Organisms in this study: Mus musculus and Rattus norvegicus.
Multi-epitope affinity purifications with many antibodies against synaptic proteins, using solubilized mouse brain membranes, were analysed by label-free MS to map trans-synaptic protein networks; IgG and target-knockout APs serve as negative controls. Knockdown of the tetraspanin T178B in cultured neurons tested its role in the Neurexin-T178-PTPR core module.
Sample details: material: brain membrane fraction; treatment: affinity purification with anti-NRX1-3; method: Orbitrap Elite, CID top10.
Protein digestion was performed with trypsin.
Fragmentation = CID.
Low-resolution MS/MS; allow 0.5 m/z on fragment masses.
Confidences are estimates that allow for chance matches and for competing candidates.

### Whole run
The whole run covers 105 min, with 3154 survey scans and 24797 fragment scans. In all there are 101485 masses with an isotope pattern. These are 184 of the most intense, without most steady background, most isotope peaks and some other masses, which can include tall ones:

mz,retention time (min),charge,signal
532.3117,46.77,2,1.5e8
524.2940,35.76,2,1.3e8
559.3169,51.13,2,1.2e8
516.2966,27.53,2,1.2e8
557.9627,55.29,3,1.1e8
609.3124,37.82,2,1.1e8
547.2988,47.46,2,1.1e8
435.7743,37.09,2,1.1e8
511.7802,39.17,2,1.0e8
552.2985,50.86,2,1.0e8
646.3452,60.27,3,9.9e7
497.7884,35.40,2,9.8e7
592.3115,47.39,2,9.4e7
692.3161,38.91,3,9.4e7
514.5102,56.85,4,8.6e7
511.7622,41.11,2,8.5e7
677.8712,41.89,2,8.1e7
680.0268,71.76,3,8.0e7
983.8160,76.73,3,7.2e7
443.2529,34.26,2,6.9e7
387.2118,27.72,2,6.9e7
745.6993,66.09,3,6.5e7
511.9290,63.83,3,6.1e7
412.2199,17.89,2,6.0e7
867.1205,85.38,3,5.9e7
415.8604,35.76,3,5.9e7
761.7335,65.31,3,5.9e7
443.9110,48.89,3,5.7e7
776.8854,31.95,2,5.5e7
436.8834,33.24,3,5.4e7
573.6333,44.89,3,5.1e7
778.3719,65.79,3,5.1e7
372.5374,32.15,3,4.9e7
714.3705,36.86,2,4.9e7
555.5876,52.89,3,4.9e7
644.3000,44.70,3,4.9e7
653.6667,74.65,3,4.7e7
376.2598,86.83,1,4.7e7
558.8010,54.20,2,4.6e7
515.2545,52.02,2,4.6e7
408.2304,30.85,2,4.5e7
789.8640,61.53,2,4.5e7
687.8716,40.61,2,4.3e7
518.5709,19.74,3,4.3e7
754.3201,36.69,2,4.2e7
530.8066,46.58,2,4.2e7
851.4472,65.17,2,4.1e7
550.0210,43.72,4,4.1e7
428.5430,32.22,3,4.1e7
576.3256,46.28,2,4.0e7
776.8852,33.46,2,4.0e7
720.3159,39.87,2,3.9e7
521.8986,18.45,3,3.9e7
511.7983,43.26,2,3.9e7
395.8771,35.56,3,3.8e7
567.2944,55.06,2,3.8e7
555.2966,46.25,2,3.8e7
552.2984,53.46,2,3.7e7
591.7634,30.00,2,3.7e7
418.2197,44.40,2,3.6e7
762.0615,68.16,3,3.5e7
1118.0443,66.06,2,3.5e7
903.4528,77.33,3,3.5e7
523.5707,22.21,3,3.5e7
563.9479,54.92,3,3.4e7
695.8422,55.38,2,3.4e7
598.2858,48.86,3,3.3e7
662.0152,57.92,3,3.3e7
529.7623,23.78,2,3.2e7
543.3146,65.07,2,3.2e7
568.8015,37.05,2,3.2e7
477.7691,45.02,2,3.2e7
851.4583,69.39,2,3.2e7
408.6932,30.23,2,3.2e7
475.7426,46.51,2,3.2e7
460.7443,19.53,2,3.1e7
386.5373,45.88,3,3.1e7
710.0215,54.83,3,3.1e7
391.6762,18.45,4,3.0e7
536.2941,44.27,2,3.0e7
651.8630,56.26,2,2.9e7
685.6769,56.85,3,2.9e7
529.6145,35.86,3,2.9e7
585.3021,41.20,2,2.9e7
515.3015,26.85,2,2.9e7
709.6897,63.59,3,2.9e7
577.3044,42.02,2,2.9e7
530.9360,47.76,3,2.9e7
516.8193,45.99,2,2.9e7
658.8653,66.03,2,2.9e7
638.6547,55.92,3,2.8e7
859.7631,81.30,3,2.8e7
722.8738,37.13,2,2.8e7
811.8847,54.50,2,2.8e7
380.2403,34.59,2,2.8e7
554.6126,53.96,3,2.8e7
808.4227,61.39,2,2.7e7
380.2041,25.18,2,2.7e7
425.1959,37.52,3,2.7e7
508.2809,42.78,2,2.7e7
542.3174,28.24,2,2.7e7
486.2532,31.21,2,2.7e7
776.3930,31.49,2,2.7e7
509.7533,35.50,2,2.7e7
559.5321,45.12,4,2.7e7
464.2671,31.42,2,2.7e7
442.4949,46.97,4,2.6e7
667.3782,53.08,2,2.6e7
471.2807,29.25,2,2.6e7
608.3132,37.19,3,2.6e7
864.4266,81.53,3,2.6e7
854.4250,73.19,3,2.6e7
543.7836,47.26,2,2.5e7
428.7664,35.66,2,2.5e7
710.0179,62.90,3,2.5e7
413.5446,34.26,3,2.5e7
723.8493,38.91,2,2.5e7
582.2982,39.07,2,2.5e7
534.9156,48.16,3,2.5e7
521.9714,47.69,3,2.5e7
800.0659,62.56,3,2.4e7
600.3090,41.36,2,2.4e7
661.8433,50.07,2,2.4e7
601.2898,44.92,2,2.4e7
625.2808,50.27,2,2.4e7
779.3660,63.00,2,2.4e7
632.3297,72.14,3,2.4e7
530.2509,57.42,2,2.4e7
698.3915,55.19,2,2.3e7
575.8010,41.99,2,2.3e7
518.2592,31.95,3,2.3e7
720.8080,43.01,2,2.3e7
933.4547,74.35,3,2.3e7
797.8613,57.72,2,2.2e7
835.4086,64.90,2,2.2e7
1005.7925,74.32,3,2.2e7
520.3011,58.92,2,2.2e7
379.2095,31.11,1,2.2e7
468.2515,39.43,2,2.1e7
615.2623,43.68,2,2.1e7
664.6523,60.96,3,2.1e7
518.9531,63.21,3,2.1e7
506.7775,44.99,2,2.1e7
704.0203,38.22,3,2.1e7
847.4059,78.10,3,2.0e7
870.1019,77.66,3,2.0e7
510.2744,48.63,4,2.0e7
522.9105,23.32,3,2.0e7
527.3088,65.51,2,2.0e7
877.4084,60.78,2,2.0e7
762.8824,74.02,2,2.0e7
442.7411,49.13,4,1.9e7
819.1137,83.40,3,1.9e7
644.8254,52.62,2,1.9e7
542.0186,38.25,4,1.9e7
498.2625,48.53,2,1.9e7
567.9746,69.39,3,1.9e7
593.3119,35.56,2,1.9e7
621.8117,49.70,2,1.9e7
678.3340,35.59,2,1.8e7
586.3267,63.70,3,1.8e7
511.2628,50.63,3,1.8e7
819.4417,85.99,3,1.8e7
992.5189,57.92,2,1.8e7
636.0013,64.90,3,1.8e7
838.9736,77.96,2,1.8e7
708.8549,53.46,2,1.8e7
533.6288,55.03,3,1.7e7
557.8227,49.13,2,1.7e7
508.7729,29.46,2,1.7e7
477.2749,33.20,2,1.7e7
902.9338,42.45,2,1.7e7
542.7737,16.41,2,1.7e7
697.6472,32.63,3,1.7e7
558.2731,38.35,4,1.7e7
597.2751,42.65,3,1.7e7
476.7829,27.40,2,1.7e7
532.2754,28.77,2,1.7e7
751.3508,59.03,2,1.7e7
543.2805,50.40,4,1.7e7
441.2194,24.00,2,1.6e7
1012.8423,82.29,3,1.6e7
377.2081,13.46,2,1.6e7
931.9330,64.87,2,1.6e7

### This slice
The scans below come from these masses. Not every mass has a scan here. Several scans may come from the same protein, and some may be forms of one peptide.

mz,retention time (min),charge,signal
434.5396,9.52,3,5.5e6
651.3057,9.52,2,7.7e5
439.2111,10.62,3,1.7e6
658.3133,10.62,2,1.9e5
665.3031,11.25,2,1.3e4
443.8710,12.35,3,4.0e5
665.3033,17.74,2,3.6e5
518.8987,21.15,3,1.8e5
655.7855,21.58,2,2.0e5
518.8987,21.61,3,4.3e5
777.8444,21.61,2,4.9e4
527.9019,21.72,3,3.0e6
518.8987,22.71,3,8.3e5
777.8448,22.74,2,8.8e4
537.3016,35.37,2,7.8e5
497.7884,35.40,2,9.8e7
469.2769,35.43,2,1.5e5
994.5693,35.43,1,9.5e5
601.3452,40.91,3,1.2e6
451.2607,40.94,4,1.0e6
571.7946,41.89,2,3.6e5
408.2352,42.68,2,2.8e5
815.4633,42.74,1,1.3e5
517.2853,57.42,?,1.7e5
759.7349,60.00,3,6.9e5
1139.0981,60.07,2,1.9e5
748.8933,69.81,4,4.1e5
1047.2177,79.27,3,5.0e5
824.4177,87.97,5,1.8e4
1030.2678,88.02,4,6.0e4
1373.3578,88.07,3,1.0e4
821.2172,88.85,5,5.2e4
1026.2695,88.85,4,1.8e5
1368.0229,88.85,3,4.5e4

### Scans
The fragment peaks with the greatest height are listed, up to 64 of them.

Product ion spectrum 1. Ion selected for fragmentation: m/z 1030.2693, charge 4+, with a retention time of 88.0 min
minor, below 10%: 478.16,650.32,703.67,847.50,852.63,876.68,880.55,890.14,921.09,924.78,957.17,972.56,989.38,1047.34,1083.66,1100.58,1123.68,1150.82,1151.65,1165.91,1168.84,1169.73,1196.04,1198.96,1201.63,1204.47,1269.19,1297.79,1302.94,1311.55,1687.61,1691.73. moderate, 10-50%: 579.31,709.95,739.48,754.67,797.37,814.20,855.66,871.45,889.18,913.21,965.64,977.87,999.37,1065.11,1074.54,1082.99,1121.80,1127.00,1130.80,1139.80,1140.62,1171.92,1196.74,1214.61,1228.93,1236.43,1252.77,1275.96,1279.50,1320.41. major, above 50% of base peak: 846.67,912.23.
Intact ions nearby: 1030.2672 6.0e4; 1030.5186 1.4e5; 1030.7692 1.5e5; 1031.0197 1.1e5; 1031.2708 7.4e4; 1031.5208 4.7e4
Proposed sequence: LVGEGPSVLLSAETTATTLLADMATTIMETTTTM[Oxidation]ATTTTR
Certainty: very likely
Not ruled out: nothing close
From: Neurexin-2 (Nrxn2, E9Q7X7)
Interpreted peaks: 977.87 b20++, 1139.80 y21++, 797.37 y7, 965.64 b10, 889.18 y16++, 1320.41 b27-H2O++, 1252.77 b13, 1082.99 y20++, 1171.92 b24++, 739.48 b8, 579.31 y5, 999.37 y9, 478.16 y4, 1123.68 b12, 650.32 y6, 1196.04 y22++, 852.63 b9, 1100.58 y10, 924.78 y17++, 880.55 y8-H2O, 1201.63 y11, 921.09 b19++

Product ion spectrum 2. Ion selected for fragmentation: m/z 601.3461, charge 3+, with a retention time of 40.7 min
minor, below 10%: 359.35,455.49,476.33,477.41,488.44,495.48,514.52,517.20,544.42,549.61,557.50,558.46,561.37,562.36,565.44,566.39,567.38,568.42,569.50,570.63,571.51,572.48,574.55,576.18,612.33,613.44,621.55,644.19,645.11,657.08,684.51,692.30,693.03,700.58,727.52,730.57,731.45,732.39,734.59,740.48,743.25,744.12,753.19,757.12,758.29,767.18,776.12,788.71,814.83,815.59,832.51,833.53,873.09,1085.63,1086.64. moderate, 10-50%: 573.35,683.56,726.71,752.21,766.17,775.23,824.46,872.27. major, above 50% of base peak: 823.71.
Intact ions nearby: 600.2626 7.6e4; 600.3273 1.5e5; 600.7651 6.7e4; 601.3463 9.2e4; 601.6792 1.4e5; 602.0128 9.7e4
Proposed sequence: RPPPLRPGVTSAPGFPR
Certainty: near certain
Not ruled out: nothing close
From: Neurexin-2 (Nrxn2, E9Q7X7)
Interpreted peaks: 823.71 y16++, 775.23 y15++, 726.71 y14++, 573.35 y5, 766.17 b15++ or y15-H2O++, 683.56 b14-H2O++, 814.83 b16++ or y16-H2O++, 692.30 b14++, 1085.63 y11, 359.35 b6++, 832.51 y8, 731.45 y7, 561.37 b5, 1086.64 y11 iso1, 833.53 y8 iso1, 732.39 y7 iso1, 621.55 y12++, 544.42 b5-NH3, 476.33 y4

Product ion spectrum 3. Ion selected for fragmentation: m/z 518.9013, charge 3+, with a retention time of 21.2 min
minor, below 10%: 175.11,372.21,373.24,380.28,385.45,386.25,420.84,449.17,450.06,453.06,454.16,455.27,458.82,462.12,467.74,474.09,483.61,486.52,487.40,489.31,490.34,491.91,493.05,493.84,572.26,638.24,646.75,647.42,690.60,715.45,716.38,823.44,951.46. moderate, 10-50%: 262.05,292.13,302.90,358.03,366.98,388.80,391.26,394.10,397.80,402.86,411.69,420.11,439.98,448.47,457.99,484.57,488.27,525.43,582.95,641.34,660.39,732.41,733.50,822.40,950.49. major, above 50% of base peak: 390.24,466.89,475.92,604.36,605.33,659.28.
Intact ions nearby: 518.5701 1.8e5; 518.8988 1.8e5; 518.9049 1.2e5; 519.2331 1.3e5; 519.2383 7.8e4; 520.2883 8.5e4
Proposed sequence: NRDEGSYQVDQSR with an M+1 precursor
Certainty: likely
Not ruled out: NRDEGSYQVDQ[Deamidated]SR [long shot]; NRDEGSYQ[Deamidated]VDQSR [long shot]
From: Neurexin-2 (Nrxn2, E9Q7X7)
Interpreted peaks, assuming the first: 475.92 b8++, 604.36 y5, 466.89 b8-H2O++, 390.24 y3, 659.28 b6, 402.86 b7-H2O++, 411.69 b7++, 262.05 y2, 950.49 b8, 732.41 y6, 448.47 y7++, 822.40 b7, 582.95 b10++, 488.27 y4-NH3, 302.90 y5++, 366.98 y6++, 525.43 b9++, 660.39 b6 iso1, 641.34 b6-H2O, 572.26 b5, 372.21 y3-H2O, 491.91 y8++, 951.46 b8 iso1, 386.25 b3, 175.11 y1, 646.75 b11++, 823.44 b7 iso1

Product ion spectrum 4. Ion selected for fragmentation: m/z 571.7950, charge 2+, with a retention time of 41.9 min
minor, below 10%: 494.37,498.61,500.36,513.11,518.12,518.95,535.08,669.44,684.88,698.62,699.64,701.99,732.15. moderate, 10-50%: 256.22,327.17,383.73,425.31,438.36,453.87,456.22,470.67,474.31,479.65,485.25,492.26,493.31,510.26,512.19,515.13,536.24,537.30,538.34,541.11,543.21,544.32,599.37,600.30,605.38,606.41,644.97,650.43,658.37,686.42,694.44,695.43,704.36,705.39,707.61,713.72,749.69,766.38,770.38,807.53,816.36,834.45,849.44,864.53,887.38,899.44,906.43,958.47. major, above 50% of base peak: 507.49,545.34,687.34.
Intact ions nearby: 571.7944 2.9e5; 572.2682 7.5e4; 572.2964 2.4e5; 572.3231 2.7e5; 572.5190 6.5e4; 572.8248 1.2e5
Proposed sequence: ALAAESDPNVR
Certainty: near certain
Not ruled out: nothing close
From: Neurexin-2 (Nrxn2, E9Q7X7)
Interpreted peaks: 687.34 y6, 485.25 y4, 816.36 y7, 600.30 y5, 887.38 y8, 543.21 b6, 658.37 b7, 958.47 y9, 536.24 y10++, 456.22 b5, 256.22 b3, 327.17 b4

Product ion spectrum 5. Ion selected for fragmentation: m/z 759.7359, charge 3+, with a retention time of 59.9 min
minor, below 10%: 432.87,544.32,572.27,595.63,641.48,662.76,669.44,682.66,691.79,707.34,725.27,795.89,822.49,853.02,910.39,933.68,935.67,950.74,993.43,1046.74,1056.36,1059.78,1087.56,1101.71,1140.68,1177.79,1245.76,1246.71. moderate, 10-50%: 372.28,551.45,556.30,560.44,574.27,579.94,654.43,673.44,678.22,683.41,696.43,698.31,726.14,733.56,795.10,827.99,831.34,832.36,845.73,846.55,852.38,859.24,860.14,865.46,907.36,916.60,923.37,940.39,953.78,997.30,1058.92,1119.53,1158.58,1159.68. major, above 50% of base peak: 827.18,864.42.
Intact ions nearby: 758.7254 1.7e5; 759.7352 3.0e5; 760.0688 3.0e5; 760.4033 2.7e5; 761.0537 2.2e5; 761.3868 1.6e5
Proposed sequence: TDGATGAPGVLFAPSAPAPNLPAGK
Certainty: very likely
Not ruled out: nothing close
From: Neurexin-2 (Nrxn2, E9Q7X7)
Interpreted peaks: 864.42 y9, 827.18 b10, 698.31 b16-H2O++, 560.44 y12++, 795.10 y17-H2O++, 865.46 y9 iso1, 1158.58 b13, 1119.53 y12, 1159.68 b13 iso1, 940.39 b11, 827.99 b10 iso1, 579.94 b13++, 574.27 b7, 852.38 y18++, 726.14 y15++, 372.28 y4, 916.60 y20++, 696.43 y7, 1087.56 b12, 544.32 b12++, 669.44 y14++, 662.76 b15-H2O++, 432.87 y9++, 707.34 b16++

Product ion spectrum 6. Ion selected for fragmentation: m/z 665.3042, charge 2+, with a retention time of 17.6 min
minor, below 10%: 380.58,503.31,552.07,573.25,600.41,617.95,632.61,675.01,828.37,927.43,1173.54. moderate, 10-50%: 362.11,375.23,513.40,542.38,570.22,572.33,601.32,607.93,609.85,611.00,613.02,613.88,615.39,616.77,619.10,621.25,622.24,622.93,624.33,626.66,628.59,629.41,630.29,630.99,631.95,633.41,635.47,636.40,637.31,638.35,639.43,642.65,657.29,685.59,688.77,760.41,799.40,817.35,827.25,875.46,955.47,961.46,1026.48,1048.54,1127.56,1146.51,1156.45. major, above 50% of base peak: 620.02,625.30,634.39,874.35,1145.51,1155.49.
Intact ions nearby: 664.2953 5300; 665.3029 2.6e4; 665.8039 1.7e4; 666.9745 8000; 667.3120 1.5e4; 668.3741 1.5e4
Proposed sequence: [Formyl]-RPSSGGPC[Carbamidomethyl]QAER
Certainty: likely
Not ruled out: nothing close
From: Neurexin-2 (Nrxn2, E9Q7X7), if the peptide is right
Interpreted peaks: 1145.51 y11, 1155.49 b11, 874.35 y8, 570.22 b6, 961.46 y9, 817.35 y7, 760.41 y6, 513.40 b5, 827.25 b8, 1048.54 y10, 799.40 y7-H2O or a8, 1146.51 y11 iso1, 1156.45 b11 iso1, 955.47 b9, 1026.48 b10, 375.23 y3, 875.46 y8 iso1, 927.43 a9, 828.37 b8 iso1, 503.31 y4

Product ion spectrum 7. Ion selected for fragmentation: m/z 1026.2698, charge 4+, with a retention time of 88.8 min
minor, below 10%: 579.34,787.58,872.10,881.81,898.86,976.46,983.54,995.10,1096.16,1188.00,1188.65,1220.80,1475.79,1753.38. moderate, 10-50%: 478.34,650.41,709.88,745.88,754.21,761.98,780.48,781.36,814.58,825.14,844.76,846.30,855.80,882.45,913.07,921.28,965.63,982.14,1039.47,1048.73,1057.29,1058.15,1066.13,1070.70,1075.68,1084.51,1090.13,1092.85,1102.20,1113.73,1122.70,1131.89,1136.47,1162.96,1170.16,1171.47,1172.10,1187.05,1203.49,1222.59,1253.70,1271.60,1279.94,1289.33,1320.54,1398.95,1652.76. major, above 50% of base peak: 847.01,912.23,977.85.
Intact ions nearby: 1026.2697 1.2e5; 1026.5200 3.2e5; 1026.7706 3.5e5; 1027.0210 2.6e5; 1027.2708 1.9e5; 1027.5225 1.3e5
Compared with scan 1, the neutral mass is about 16.00 Da lighter. Recurring here: scan 1's b10, b20++, b24++, y4, y5 and y6. Moved by the same mass, divided by the ion's charge: scan 1's y7 to 781.36, y9 to 983.54, y10 to 1084.51, y21++ to 1131.89.
Proposed sequence: LVGEGPSVLLSAETTATTLLADMATTIMETTTTMATTTTR
Certainty: very likely
Not ruled out: nothing close
From: Neurexin-2 (Nrxn2, E9Q7X7)
Interpreted peaks: 977.85 b20++, 1131.89 y21++, 1122.70 y21-H2O++, 1222.59 b25++, 478.34 y4, 650.41 y6, 882.45 y8, 1172.10 b24++, 1084.51 y10, 1039.47 y19++, 1070.70 b22++, 1136.47 b23++, 982.14 y18++, 781.36 y7, 1289.33 y24++, 965.63 b10, 983.54 y9, 579.34 y5, 1753.38 b35-H2O++

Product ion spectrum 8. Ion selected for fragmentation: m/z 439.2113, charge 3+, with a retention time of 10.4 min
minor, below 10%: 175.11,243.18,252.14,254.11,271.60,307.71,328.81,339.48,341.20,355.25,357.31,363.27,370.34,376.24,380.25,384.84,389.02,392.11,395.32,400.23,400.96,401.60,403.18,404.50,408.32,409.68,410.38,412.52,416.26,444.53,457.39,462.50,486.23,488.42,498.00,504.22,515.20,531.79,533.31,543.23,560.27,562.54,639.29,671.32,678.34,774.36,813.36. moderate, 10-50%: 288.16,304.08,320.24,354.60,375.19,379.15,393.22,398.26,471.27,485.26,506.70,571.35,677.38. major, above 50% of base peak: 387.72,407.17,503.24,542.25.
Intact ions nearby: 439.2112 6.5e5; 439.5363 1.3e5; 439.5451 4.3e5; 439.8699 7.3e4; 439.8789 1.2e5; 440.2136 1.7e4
Proposed sequence: RPSSGGPC[Propionamide]QAER
Certainty: very likely
Not ruled out: nothing close
From: Neurexin-2 (Nrxn2, E9Q7X7)
Interpreted peaks: 387.72 y6++, 407.17 b8++, 503.24 y4, 542.25 b6, 375.19 y3, 471.27 b9++, 506.70 b10++, 379.15 y6-NH3++ or y6-H2O++, 485.26 b5, 320.24 b7++, 571.35 b11++ or y11-H2O++, 398.26 b8-H2O++, 304.08 y2, 677.38 y5, 271.60 b6++, 254.11 b2, 543.23 b6 iso1, 504.22 y4 iso1, 175.11 y1, 639.29 b7, 531.79 y10++, 774.36 y6, 376.24 y3 iso1, 416.26 y7++, 813.36 b8, 678.34 y5 iso1, 341.20 b3

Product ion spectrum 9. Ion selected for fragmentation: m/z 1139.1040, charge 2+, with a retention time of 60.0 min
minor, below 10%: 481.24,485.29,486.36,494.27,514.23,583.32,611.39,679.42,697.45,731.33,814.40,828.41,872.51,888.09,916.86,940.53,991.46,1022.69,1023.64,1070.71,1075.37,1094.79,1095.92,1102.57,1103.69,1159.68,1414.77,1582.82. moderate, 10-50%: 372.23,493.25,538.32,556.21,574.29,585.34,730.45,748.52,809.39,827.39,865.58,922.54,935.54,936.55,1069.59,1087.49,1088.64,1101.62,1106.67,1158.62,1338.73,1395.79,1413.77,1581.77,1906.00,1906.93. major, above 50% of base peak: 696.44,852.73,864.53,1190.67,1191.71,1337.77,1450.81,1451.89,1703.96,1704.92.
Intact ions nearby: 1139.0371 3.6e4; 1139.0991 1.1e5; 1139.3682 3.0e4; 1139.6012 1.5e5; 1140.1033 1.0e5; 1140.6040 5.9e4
Same neutral mass as scan 5, in a different charge state and at about the same time. Shared peaks include that scan's b11, b12, b13, y4, y7, y9, y18++ and y20++.
Proposed sequence: TDGATGAPGVLFAPSAPAPNLPAGK
Certainty: near certain
Not ruled out: nothing close
From: Neurexin-2 (Nrxn2, E9Q7X7)
Interpreted peaks: 1190.67 y13, 1704.92 y18 iso1, 1703.96 y18, 864.53 y9, 1450.81 y15, 852.73 y18++, 696.44 y7, 1191.71 y13 iso1, 1337.77 y14, 1451.89 y15 iso1, 865.58 y9 iso1, 1338.73 y14 iso1, 1087.49 b12, 556.21 b7-H2O, 935.54 y10, 1069.59 b12-H2O, 1413.77 b16, 1581.77 b18, 809.39 b10-H2O, 1101.62 y12-H2O, 372.23 y4, 1158.62 b13, 936.55 y10 iso1, 574.29 b7, 1395.79 b16-H2O, 827.39 b10, 1906.93 b21 iso1, 922.54 b11-H2O, 1906.00 b21, 888.09 y19++, 1022.69 y11, 1159.68 b13 iso1, 940.53 b11, 1070.71 b12-H2O iso1, 679.42 y7-NH3, 1414.77 b16 iso1, 697.45 y7 iso1, 828.41 b10 iso1, 1582.82 b18 iso1, 916.86 y20++, 1023.64 y11 iso1

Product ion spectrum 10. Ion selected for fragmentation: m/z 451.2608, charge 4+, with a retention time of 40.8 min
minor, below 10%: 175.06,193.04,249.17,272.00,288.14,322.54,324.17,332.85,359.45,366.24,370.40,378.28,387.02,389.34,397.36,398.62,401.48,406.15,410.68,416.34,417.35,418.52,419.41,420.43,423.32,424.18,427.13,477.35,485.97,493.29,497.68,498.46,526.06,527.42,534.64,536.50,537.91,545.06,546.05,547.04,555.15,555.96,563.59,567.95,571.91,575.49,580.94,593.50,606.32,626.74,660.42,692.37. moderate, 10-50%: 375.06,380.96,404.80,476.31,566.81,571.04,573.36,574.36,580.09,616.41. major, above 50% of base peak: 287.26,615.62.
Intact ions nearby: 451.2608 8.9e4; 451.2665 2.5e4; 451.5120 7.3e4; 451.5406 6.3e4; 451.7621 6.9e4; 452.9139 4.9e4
Proposed sequence: RPPPLRPGVTSAPGFPR
Certainty: near certain
Not ruled out: nothing close
From: Neurexin-2 (Nrxn2, E9Q7X7)
Interpreted peaks: 615.62 b12++, 287.26 y5++, 571.04 b11-H2O++, 573.36 y5, 580.09 b11++, 574.36 y5 iso1, 476.31 y4, 419.41 y3, 477.35 y4 iso1, 175.06 y1

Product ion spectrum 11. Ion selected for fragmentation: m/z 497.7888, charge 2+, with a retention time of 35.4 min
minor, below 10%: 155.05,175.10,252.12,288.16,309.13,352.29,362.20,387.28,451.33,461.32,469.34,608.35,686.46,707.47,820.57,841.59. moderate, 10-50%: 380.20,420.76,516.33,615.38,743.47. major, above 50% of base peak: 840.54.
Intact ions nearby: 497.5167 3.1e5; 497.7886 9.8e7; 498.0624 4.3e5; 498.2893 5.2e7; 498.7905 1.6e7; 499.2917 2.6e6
Proposed sequence: GPPGAVEVIR
Certainty: near certain
Not ruled out: nothing close
From: Neurexin-2 (Nrxn2, E9Q7X7)
Interpreted peaks: 840.54 y8, 420.76 y8++, 743.47 y7, 615.38 y5, 380.20 b5, 516.33 y4, 469.34 y9++, 155.05 b2, 686.46 y6, 387.28 y3, 309.13 b4, 820.57 b9, 288.16 y2, 608.35 b7, 451.33 a6, 461.32 b6-H2O, 252.12 b3, 362.20 b5-H2O, 707.47 b8, 841.59 y8 iso1, 175.10 y1

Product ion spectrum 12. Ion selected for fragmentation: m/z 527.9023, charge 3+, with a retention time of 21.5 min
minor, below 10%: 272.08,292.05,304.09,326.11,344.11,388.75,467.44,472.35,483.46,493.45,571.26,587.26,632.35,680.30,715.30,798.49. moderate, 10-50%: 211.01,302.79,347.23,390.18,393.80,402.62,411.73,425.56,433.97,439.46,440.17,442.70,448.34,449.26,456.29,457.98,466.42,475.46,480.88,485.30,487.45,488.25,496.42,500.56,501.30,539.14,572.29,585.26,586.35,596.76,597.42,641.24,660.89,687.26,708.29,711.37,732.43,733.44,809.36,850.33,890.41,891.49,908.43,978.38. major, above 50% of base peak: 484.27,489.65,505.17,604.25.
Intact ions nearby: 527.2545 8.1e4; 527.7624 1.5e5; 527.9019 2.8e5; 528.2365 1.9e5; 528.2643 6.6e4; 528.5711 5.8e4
Proposed sequence: NRDEGS[Formyl]YQVDQSR
Certainty: likely
Not ruled out: [Formyl]-NRDEGSYQVDQSR [long shot]
From: Neurexin-2 (Nrxn2, E9Q7X7), if the peptide is right
Interpreted peaks, assuming the first: 604.25 y5, 505.17 y4, 489.65 b8++, 390.18 y3, 448.34 y7++, 480.88 b8-H2O++, 732.43 y6, 978.38 b8, 539.14 b9++, 687.26 b6, 596.76 b10++, 425.56 b7++, 733.44 y6 iso1, 572.29 b5, 660.89 b11++, 850.33 b7, 302.79 y5++, 344.11 b6++

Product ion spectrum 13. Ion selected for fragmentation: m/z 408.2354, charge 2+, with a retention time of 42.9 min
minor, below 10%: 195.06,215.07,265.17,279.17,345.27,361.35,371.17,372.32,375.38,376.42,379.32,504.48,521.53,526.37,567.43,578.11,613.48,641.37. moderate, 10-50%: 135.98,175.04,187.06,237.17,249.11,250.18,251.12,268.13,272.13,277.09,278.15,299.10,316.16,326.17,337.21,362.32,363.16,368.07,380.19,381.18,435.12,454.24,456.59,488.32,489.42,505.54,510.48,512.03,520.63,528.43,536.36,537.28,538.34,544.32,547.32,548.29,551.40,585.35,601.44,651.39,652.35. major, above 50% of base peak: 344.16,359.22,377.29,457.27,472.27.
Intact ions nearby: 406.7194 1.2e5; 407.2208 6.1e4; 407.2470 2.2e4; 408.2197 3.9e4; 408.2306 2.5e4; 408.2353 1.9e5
Proposed sequence: [Formyl]-TTLLSPR
Certainty: very likely
Not ruled out: nothing close
From: Neurexin-2 (Nrxn2, E9Q7X7) (or a close relative)
Interpreted peaks: 359.22 y3, 472.27 y4, 457.27 b4, 344.16 b3, 326.17 b3-H2O, 316.16 a3, 544.32 b5, 272.13 y2, 585.35 y5, 175.04 y1, 641.37 b6, 613.48 a6, 526.37 b5-H2O

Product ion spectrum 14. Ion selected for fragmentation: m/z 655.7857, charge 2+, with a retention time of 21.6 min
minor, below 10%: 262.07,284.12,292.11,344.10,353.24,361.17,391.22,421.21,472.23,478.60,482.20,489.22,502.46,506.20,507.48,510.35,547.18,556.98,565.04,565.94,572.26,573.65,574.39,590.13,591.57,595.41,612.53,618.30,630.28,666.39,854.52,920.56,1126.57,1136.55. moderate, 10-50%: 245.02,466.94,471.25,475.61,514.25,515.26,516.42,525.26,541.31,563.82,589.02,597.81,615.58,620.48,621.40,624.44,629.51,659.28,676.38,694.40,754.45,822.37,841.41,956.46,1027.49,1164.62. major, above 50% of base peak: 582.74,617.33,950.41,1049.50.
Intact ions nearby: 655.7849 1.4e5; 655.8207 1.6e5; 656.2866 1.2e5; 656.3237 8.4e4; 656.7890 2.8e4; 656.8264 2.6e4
Proposed sequence: NRDEGSYQVDQ
Certainty: near certain
Not ruled out: nothing close
From: Neurexin-2 (Nrxn2, E9Q7X7)
Interpreted peaks: 582.74 b10++, 1049.50 b9, 950.41 b8, 822.37 b7, 525.26 b9++, 1164.62 b10, 245.02 y2-NH3, 471.25 y4-H2O, 659.28 b6, 361.17 y3, 344.10 y3-NH3, 489.22 y4, 572.26 b5, 1136.55 a10, 262.07 y2

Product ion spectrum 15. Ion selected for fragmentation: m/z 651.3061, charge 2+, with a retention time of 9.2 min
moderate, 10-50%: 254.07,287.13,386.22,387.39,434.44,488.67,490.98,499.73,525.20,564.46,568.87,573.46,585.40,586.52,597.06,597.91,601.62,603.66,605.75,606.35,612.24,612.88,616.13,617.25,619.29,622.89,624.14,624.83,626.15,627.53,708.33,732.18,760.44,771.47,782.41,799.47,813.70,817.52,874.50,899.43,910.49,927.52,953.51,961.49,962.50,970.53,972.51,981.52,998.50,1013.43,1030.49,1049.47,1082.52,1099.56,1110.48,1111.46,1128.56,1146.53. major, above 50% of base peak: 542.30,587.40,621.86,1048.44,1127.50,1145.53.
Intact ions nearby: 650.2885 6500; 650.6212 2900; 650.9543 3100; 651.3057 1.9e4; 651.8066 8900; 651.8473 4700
Compared with scan 8, the neutral mass is about 14.01 Da lighter. Recurring here: that scan's b2 and b6. Shifted by that mass: that scan's b8 to 799.47, y6 to 760.44.
Proposed sequence: RPSSGGPC[Carbamidomethyl]QAER
Certainty: near certain
Not ruled out: nothing close
From: Neurexin-2 (Nrxn2, E9Q7X7)
Interpreted peaks: 1145.53 y11, 1127.50 b11, 542.30 b6, 1048.44 y10, 961.49 y9, 874.50 y8, 1146.53 y11 iso1, 1128.56 b11 iso1, 1110.48 b11-NH3, 927.52 b9, 998.50 b10, 760.44 y6, 981.52 b10-NH3, 573.46 y11++, 1099.56 a11, 799.47 b8, 525.20 b6-NH3 or y10++, 254.07 b2, 1030.49 y10-H2O, 970.53 a10, 564.46 b11++ or y11-H2O++, 1111.46 b11-NH3 iso1, 782.41 b8-NH3, 1049.47 y10 iso1, 962.50 y9 iso1, 910.49 b9-NH3, 899.43 a9, 817.52 y7

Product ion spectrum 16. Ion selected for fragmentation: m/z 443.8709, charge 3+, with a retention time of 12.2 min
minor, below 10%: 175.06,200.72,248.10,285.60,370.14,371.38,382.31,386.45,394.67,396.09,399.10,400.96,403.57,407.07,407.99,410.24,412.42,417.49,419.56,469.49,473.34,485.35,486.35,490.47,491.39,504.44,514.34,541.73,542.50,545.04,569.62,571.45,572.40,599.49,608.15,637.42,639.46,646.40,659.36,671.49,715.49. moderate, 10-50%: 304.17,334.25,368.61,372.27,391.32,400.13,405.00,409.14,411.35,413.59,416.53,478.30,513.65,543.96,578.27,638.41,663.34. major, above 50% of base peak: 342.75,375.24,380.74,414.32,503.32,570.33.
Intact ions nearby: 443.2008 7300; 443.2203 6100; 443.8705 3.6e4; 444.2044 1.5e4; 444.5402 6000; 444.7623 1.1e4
Proposed sequence: RPS[Formyl]SGGPC[Carbamidomethyl]QAER
Certainty: long shot
Not ruled out: RPSS[Formyl]GGPC[Carbamidomethyl]QAER [long shot]; [Formyl]-RPSSGGPC[Carbamidomethyl]QAER [long shot]
From: Neurexin-2 (Nrxn2, E9Q7X7), if the peptide is right
Interpreted peaks, assuming the first: 414.32 b8++, 380.74 y6++, 503.32 y4, 570.33 b6, 375.24 y3, 478.30 b9++, 513.65 b10++, 304.17 y2, 334.25 b7++, 578.27 b11++ or y11-H2O++, 409.14 y7++, 663.34 y5, 175.06 y1, 285.60 b6++, 571.45 b6 iso1, 504.44 y4 iso1

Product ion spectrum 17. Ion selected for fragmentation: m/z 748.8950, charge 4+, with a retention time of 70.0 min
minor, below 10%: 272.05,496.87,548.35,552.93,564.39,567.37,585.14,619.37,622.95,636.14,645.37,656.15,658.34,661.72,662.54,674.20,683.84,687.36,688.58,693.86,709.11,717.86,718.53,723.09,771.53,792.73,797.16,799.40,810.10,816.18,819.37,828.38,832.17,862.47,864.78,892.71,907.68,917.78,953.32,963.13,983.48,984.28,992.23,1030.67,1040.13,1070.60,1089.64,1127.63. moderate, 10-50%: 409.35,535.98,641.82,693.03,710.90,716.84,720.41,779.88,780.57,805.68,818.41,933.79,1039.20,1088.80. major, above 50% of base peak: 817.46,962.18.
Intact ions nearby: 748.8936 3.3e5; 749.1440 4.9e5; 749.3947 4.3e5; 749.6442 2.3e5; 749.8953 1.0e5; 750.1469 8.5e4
Proposed sequence: MNHRDPLQPLLENPPLGPGVPTAFEPR
Certainty: near certain
Not ruled out: nothing close
From: Neurexin-2 (Nrxn2, E9Q7X7)
Interpreted peaks: 817.46 y7, 962.18 b17++, 1088.80 b20++, 779.88 b13++, 933.79 b16++, 1039.20 b19++, 720.41 y6, 535.98 y10++, 818.41 y7 iso1, 409.35 y7++, 693.03 b19+++, 641.82 b17+++, 564.39 y11++, 992.23 y19-H2O++ or b8, 1070.60 y10, 799.40 y7-H2O, 619.37 y5, 548.35 y4, 1127.63 y11, 272.05 y2

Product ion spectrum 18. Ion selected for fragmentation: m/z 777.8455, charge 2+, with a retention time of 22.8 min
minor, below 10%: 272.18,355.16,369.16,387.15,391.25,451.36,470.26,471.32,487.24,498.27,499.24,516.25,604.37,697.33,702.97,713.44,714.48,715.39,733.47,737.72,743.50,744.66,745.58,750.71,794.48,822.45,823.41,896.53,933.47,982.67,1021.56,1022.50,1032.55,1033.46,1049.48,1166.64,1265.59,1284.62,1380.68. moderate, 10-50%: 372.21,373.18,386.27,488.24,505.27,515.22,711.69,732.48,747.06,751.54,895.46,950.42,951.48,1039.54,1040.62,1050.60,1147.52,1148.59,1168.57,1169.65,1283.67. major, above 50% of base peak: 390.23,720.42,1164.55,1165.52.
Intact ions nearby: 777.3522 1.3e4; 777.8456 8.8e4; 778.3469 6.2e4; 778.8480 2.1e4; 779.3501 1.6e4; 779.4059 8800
Proposed sequence: N[Deamidated]RDEGSYQVDQSR
Certainty: near certain
Not ruled out: nothing close
From: Neurexin-2 (Nrxn2, E9Q7X7)
Interpreted peaks: 720.42 y12++, 390.23 y3, 1165.52 b10, 1039.54 y9, 1168.57 y10, 1147.52 b10-H2O, 1283.67 y11, 1050.60 b9, 732.48 y6, 1040.62 y9 iso1, 505.27 y4, 895.46 y7, 372.21 y3-H2O, 1169.65 y10 iso1, 488.24 a4 or y4-NH3, 604.37 y5, 1022.50 y9-NH3 or a9, 516.25 b4, 1021.56 y9-H2O, 733.47 y6 iso1, 391.25 y3 iso1, 715.39 y6-NH3, 1033.46 b9-NH3, 498.27 b4-H2O, 714.48 y6-H2O, 896.53 y7 iso1, 933.47 b8-H2O, 272.18 b2, 1380.68 b12, 1284.62 y11 iso1, 1166.64 b10 iso1, 487.24 y4-H2O, 823.41 b7, 369.16 b3-H2O, 1032.55 b9-H2O

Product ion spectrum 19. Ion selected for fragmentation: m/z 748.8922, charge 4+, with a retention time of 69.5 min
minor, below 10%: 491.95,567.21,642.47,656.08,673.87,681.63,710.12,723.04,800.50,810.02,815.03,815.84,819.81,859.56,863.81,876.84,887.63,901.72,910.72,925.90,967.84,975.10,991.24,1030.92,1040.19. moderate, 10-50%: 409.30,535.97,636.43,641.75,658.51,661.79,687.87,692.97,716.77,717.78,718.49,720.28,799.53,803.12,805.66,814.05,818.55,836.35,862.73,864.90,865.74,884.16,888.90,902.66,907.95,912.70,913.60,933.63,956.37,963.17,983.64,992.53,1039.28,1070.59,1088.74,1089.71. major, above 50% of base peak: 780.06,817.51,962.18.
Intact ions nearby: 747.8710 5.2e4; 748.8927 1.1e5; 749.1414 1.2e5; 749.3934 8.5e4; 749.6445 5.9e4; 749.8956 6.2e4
Same precursor as scan 17. The peaks in common include scan 17's b17++, b17+++, b19++, b20++, y7, y7++, y10 and y10++.
Proposed sequence: MNHRDPLQPLLENPPLGPGVPTAFEPR
Certainty: near certain
Not ruled out: nothing close
From: Neurexin-2 (Nrxn2, E9Q7X7)
Interpreted peaks: 817.51 y7, 962.18 b17++, 780.06 b13++, 641.75 b17+++, 933.63 b16++, 1088.74 b20++, 1039.28 b19++, 818.55 y7 iso1, 658.51 b11++, 992.53 b8, 535.97 y10++, 1070.59 y10, 409.30 y7++, 723.04 b12++, 815.84 b23+++

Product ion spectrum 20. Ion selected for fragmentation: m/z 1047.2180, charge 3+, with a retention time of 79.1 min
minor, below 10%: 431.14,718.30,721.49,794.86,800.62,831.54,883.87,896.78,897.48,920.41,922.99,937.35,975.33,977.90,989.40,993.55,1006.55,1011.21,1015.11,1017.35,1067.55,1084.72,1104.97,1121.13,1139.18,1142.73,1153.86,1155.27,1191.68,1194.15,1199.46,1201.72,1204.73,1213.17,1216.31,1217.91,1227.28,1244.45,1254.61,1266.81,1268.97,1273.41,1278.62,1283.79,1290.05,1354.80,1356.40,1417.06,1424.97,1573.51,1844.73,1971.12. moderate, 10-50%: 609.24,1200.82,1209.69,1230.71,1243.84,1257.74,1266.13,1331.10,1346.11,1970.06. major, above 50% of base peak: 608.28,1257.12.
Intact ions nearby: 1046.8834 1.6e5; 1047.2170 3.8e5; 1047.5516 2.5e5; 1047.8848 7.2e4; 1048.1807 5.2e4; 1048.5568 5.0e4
Proposed sequence: SPFVPPPPTFYPFLTGVGATQDTLPPPAAR with an M+1 precursor
Certainty: very likely
Not ruled out: nothing close
From: Neurexin-2 (Nrxn2, E9Q7X7)
Interpreted peaks: 608.28 y6, 1257.12 b24-H2O++, 1266.13 b24++, 1230.71 b11, 609.24 y6 iso1, 1257.74 y24++, 1200.82 b23-H2O++ or y23-NH3++, 1346.11 y26-NH3++ or y26-H2O++, 431.14 b4, 897.48 y18-H2O++, 1844.73 b17, 937.35 y9, 977.90 b19-H2O++, 721.49 y7, 922.99 b17++, 1067.55 b10

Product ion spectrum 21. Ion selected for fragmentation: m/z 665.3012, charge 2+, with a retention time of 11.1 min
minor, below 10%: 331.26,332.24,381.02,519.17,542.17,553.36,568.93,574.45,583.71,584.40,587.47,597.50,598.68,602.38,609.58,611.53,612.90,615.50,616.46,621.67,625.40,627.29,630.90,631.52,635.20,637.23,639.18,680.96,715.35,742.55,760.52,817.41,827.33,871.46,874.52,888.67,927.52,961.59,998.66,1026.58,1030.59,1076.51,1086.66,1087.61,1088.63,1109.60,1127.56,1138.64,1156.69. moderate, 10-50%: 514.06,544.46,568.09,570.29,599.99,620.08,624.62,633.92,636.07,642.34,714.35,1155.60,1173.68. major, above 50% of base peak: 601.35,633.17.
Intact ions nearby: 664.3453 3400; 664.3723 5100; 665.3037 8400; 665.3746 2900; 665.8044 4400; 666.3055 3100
Proposed sequence: RPS[Formyl]SGGPC[Carbamidomethyl]QAER
Certainty: long shot
Not ruled out: RPSS[Formyl]GGPC[Carbamidomethyl]QAER [long shot]
From: Neurexin-2 (Nrxn2, E9Q7X7), if the peptide is right
Interpreted peaks, assuming the first: 1155.60 b11, 570.29 b6, 1173.68 y11, 514.06 b10++, 760.52 y6, 553.36 b6-NH3, 1138.64 b11-NH3, 742.55 y6-H2O, 827.33 b8, 874.52 y8, 1026.58 b10, 961.59 y9, 1076.51 y10, 817.41 y7

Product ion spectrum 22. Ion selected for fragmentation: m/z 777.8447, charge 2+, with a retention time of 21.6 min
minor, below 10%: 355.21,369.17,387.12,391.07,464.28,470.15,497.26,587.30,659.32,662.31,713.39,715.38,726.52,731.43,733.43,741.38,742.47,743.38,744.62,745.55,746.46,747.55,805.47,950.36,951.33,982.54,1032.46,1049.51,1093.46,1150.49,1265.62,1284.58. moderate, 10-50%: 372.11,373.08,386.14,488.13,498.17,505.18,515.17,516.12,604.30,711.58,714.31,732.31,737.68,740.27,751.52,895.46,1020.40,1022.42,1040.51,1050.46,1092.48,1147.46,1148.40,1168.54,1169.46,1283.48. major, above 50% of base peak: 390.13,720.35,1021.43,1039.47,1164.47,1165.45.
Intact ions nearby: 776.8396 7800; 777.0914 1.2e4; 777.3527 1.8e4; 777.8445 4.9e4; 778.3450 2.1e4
The same precursor as scan 18. Shared peaks include scan 18's y4, y5, y6, y7, y9, y10, y11 and y12++.
Proposed sequence: N[Deamidated]RDEGSYQVDQSR
Certainty: very likely
Not ruled out: NRDEGSYQVDQSR with an M+1 precursor [long shot]
From: Neurexin-2 (Nrxn2, E9Q7X7)
Interpreted peaks, assuming the first: 720.35 y12++, 1165.45 b10, 390.13 y3, 1021.43 y9-H2O, 1039.47 y9, 1022.42 y9-H2O iso1, 1050.46 b9, 1168.54 y10, 1283.48 y11, 1040.51 y9 iso1, 1147.46 b10-H2O, 732.31 y6, 505.18 y4, 372.11 y3-H2O, 895.46 y7, 604.30 y5, 498.17 b4-H2O, 488.13 a4 or y4-NH3, 714.31 y6-H2O, 1169.46 y10 iso1, 951.33 b8, 387.12 b3, 982.54 y8, 733.43 y6 iso1, 391.07 y3 iso1, 1150.49 y10-H2O, 1284.58 y11 iso1, 1032.46 b9-H2O, 587.30 y5-NH3, 369.17 b3-H2O

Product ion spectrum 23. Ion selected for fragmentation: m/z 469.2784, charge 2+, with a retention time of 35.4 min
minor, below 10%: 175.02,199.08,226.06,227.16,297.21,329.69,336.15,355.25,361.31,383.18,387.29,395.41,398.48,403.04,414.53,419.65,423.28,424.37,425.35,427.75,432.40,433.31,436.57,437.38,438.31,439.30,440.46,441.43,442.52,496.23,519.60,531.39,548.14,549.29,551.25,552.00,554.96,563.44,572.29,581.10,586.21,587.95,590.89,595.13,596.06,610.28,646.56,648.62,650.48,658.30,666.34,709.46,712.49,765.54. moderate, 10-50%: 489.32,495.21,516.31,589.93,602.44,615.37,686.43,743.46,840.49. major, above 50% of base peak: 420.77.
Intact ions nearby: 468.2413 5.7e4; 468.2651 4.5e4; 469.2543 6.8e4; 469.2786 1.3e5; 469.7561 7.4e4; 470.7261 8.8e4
Compared with scan 11, the neutral mass is about 57.02 Da lighter. The two peak together, so the shorter may have broken off the longer in the ion source. The peaks in common include scan 11's y3, y4, y5, y6, y7, y8 and y8++. Moved by the same mass: scan 11's b7 to 551.25 (b6 here), b8 to 650.48 (b7 here).
Proposed sequence: PPGAVEVIR
Certainty: near certain
Not ruled out: nothing close
From: Neurexin-2 (Nrxn2, E9Q7X7)
Interpreted peaks: 420.77 y8++, 840.49 y8, 743.46 y7, 516.31 y4, 615.37 y5, 686.43 y6, 387.29 y3, 650.48 b7, 551.25 b6

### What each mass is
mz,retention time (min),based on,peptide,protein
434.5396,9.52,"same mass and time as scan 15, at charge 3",RPSSGGPC[Carbamidomethyl]QAER,Nrxn2
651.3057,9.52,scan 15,RPSSGGPC[Carbamidomethyl]QAER,Nrxn2
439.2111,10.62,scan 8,RPSSGGPC[Propionamide]QAER,Nrxn2
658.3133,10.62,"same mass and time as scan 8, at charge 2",RPSSGGPC[Propionamide]QAER,Nrxn2
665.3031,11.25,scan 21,RPS[Formyl]SGGPC[Carbamidomethyl]QAER (only a guess),"Nrxn2, if the peptide is right"
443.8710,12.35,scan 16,RPS[Formyl]SGGPC[Carbamidomethyl]QAER (only a guess),"Nrxn2, if the peptide is right"
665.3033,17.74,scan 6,[Formyl]-RPSSGGPC[Carbamidomethyl]QAER (uncertain),"Nrxn2, if the peptide is right"
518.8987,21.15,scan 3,NRDEGSYQVDQSR with an M+1 precursor (modification uncertain),Nrxn2
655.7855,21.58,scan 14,NRDEGSYQVDQ,Nrxn2
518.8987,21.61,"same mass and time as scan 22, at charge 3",N[Deamidated]RDEGSYQVDQSR (modification uncertain),Nrxn2
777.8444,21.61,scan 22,N[Deamidated]RDEGSYQVDQSR (modification uncertain),Nrxn2
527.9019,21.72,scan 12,NRDEGS[Formyl]YQVDQSR (uncertain),"Nrxn2, if the peptide is right"
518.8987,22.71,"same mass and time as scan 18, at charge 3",N[Deamidated]RDEGSYQVDQSR,Nrxn2
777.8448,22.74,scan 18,N[Deamidated]RDEGSYQVDQSR,Nrxn2
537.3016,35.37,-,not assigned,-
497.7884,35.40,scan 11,GPPGAVEVIR,Nrxn2
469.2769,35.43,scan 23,PPGAVEVIR,Nrxn2
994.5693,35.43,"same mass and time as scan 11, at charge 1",GPPGAVEVIR,Nrxn2
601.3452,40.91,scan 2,RPPPLRPGVTSAPGFPR,Nrxn2
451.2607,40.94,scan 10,RPPPLRPGVTSAPGFPR,Nrxn2
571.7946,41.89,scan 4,ALAAESDPNVR,Nrxn2
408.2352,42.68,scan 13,[Formyl]-TTLLSPR,Nrxn2 (or a close relative)
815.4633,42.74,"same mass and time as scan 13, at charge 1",[Formyl]-TTLLSPR,Nrxn2 (or a close relative)
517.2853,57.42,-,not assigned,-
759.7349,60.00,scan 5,TDGATGAPGVLFAPSAPAPNLPAGK,Nrxn2
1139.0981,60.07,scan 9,TDGATGAPGVLFAPSAPAPNLPAGK,Nrxn2
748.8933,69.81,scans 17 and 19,MNHRDPLQPLLENPPLGPGVPTAFEPR,Nrxn2
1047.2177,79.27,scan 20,SPFVPPPPTFYPFLTGVGATQDTLPPPAAR with an M+1 precursor,Nrxn2
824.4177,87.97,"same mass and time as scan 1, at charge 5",LVGEGPSVLLSAETTATTLLADMATTIMETTTTM[Oxidation]ATTTTR,Nrxn2
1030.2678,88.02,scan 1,LVGEGPSVLLSAETTATTLLADMATTIMETTTTM[Oxidation]ATTTTR,Nrxn2
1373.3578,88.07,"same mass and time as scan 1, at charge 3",LVGEGPSVLLSAETTATTLLADMATTIMETTTTM[Oxidation]ATTTTR,Nrxn2
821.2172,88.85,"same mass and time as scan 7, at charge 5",LVGEGPSVLLSAETTATTLLADMATTIMETTTTMATTTTR,Nrxn2
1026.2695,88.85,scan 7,LVGEGPSVLLSAETTATTLLADMATTIMETTTTMATTTTR,Nrxn2
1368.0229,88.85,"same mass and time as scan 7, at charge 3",LVGEGPSVLLSAETTATTLLADMATTIMETTTTMATTTTR,Nrxn2

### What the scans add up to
- Scans 1, 2, 3, 4, 5, 7, 8, 9, 10, 11, 13, 14, 15, 17, 18, 19, 20, 22 and 23: 12 peptides of Neurexin-2 (Nrxn2, E9Q7X7). These scans cover residues 1322-1332, 1339-1378, 1440-1481, 1524-1530, 1538-1606, 1619-1628 and 1660-1672 of its 1710 residues. 1 of the peptides could also come from a close relative. Scans 6, 12, 16 and 21 may belong here too.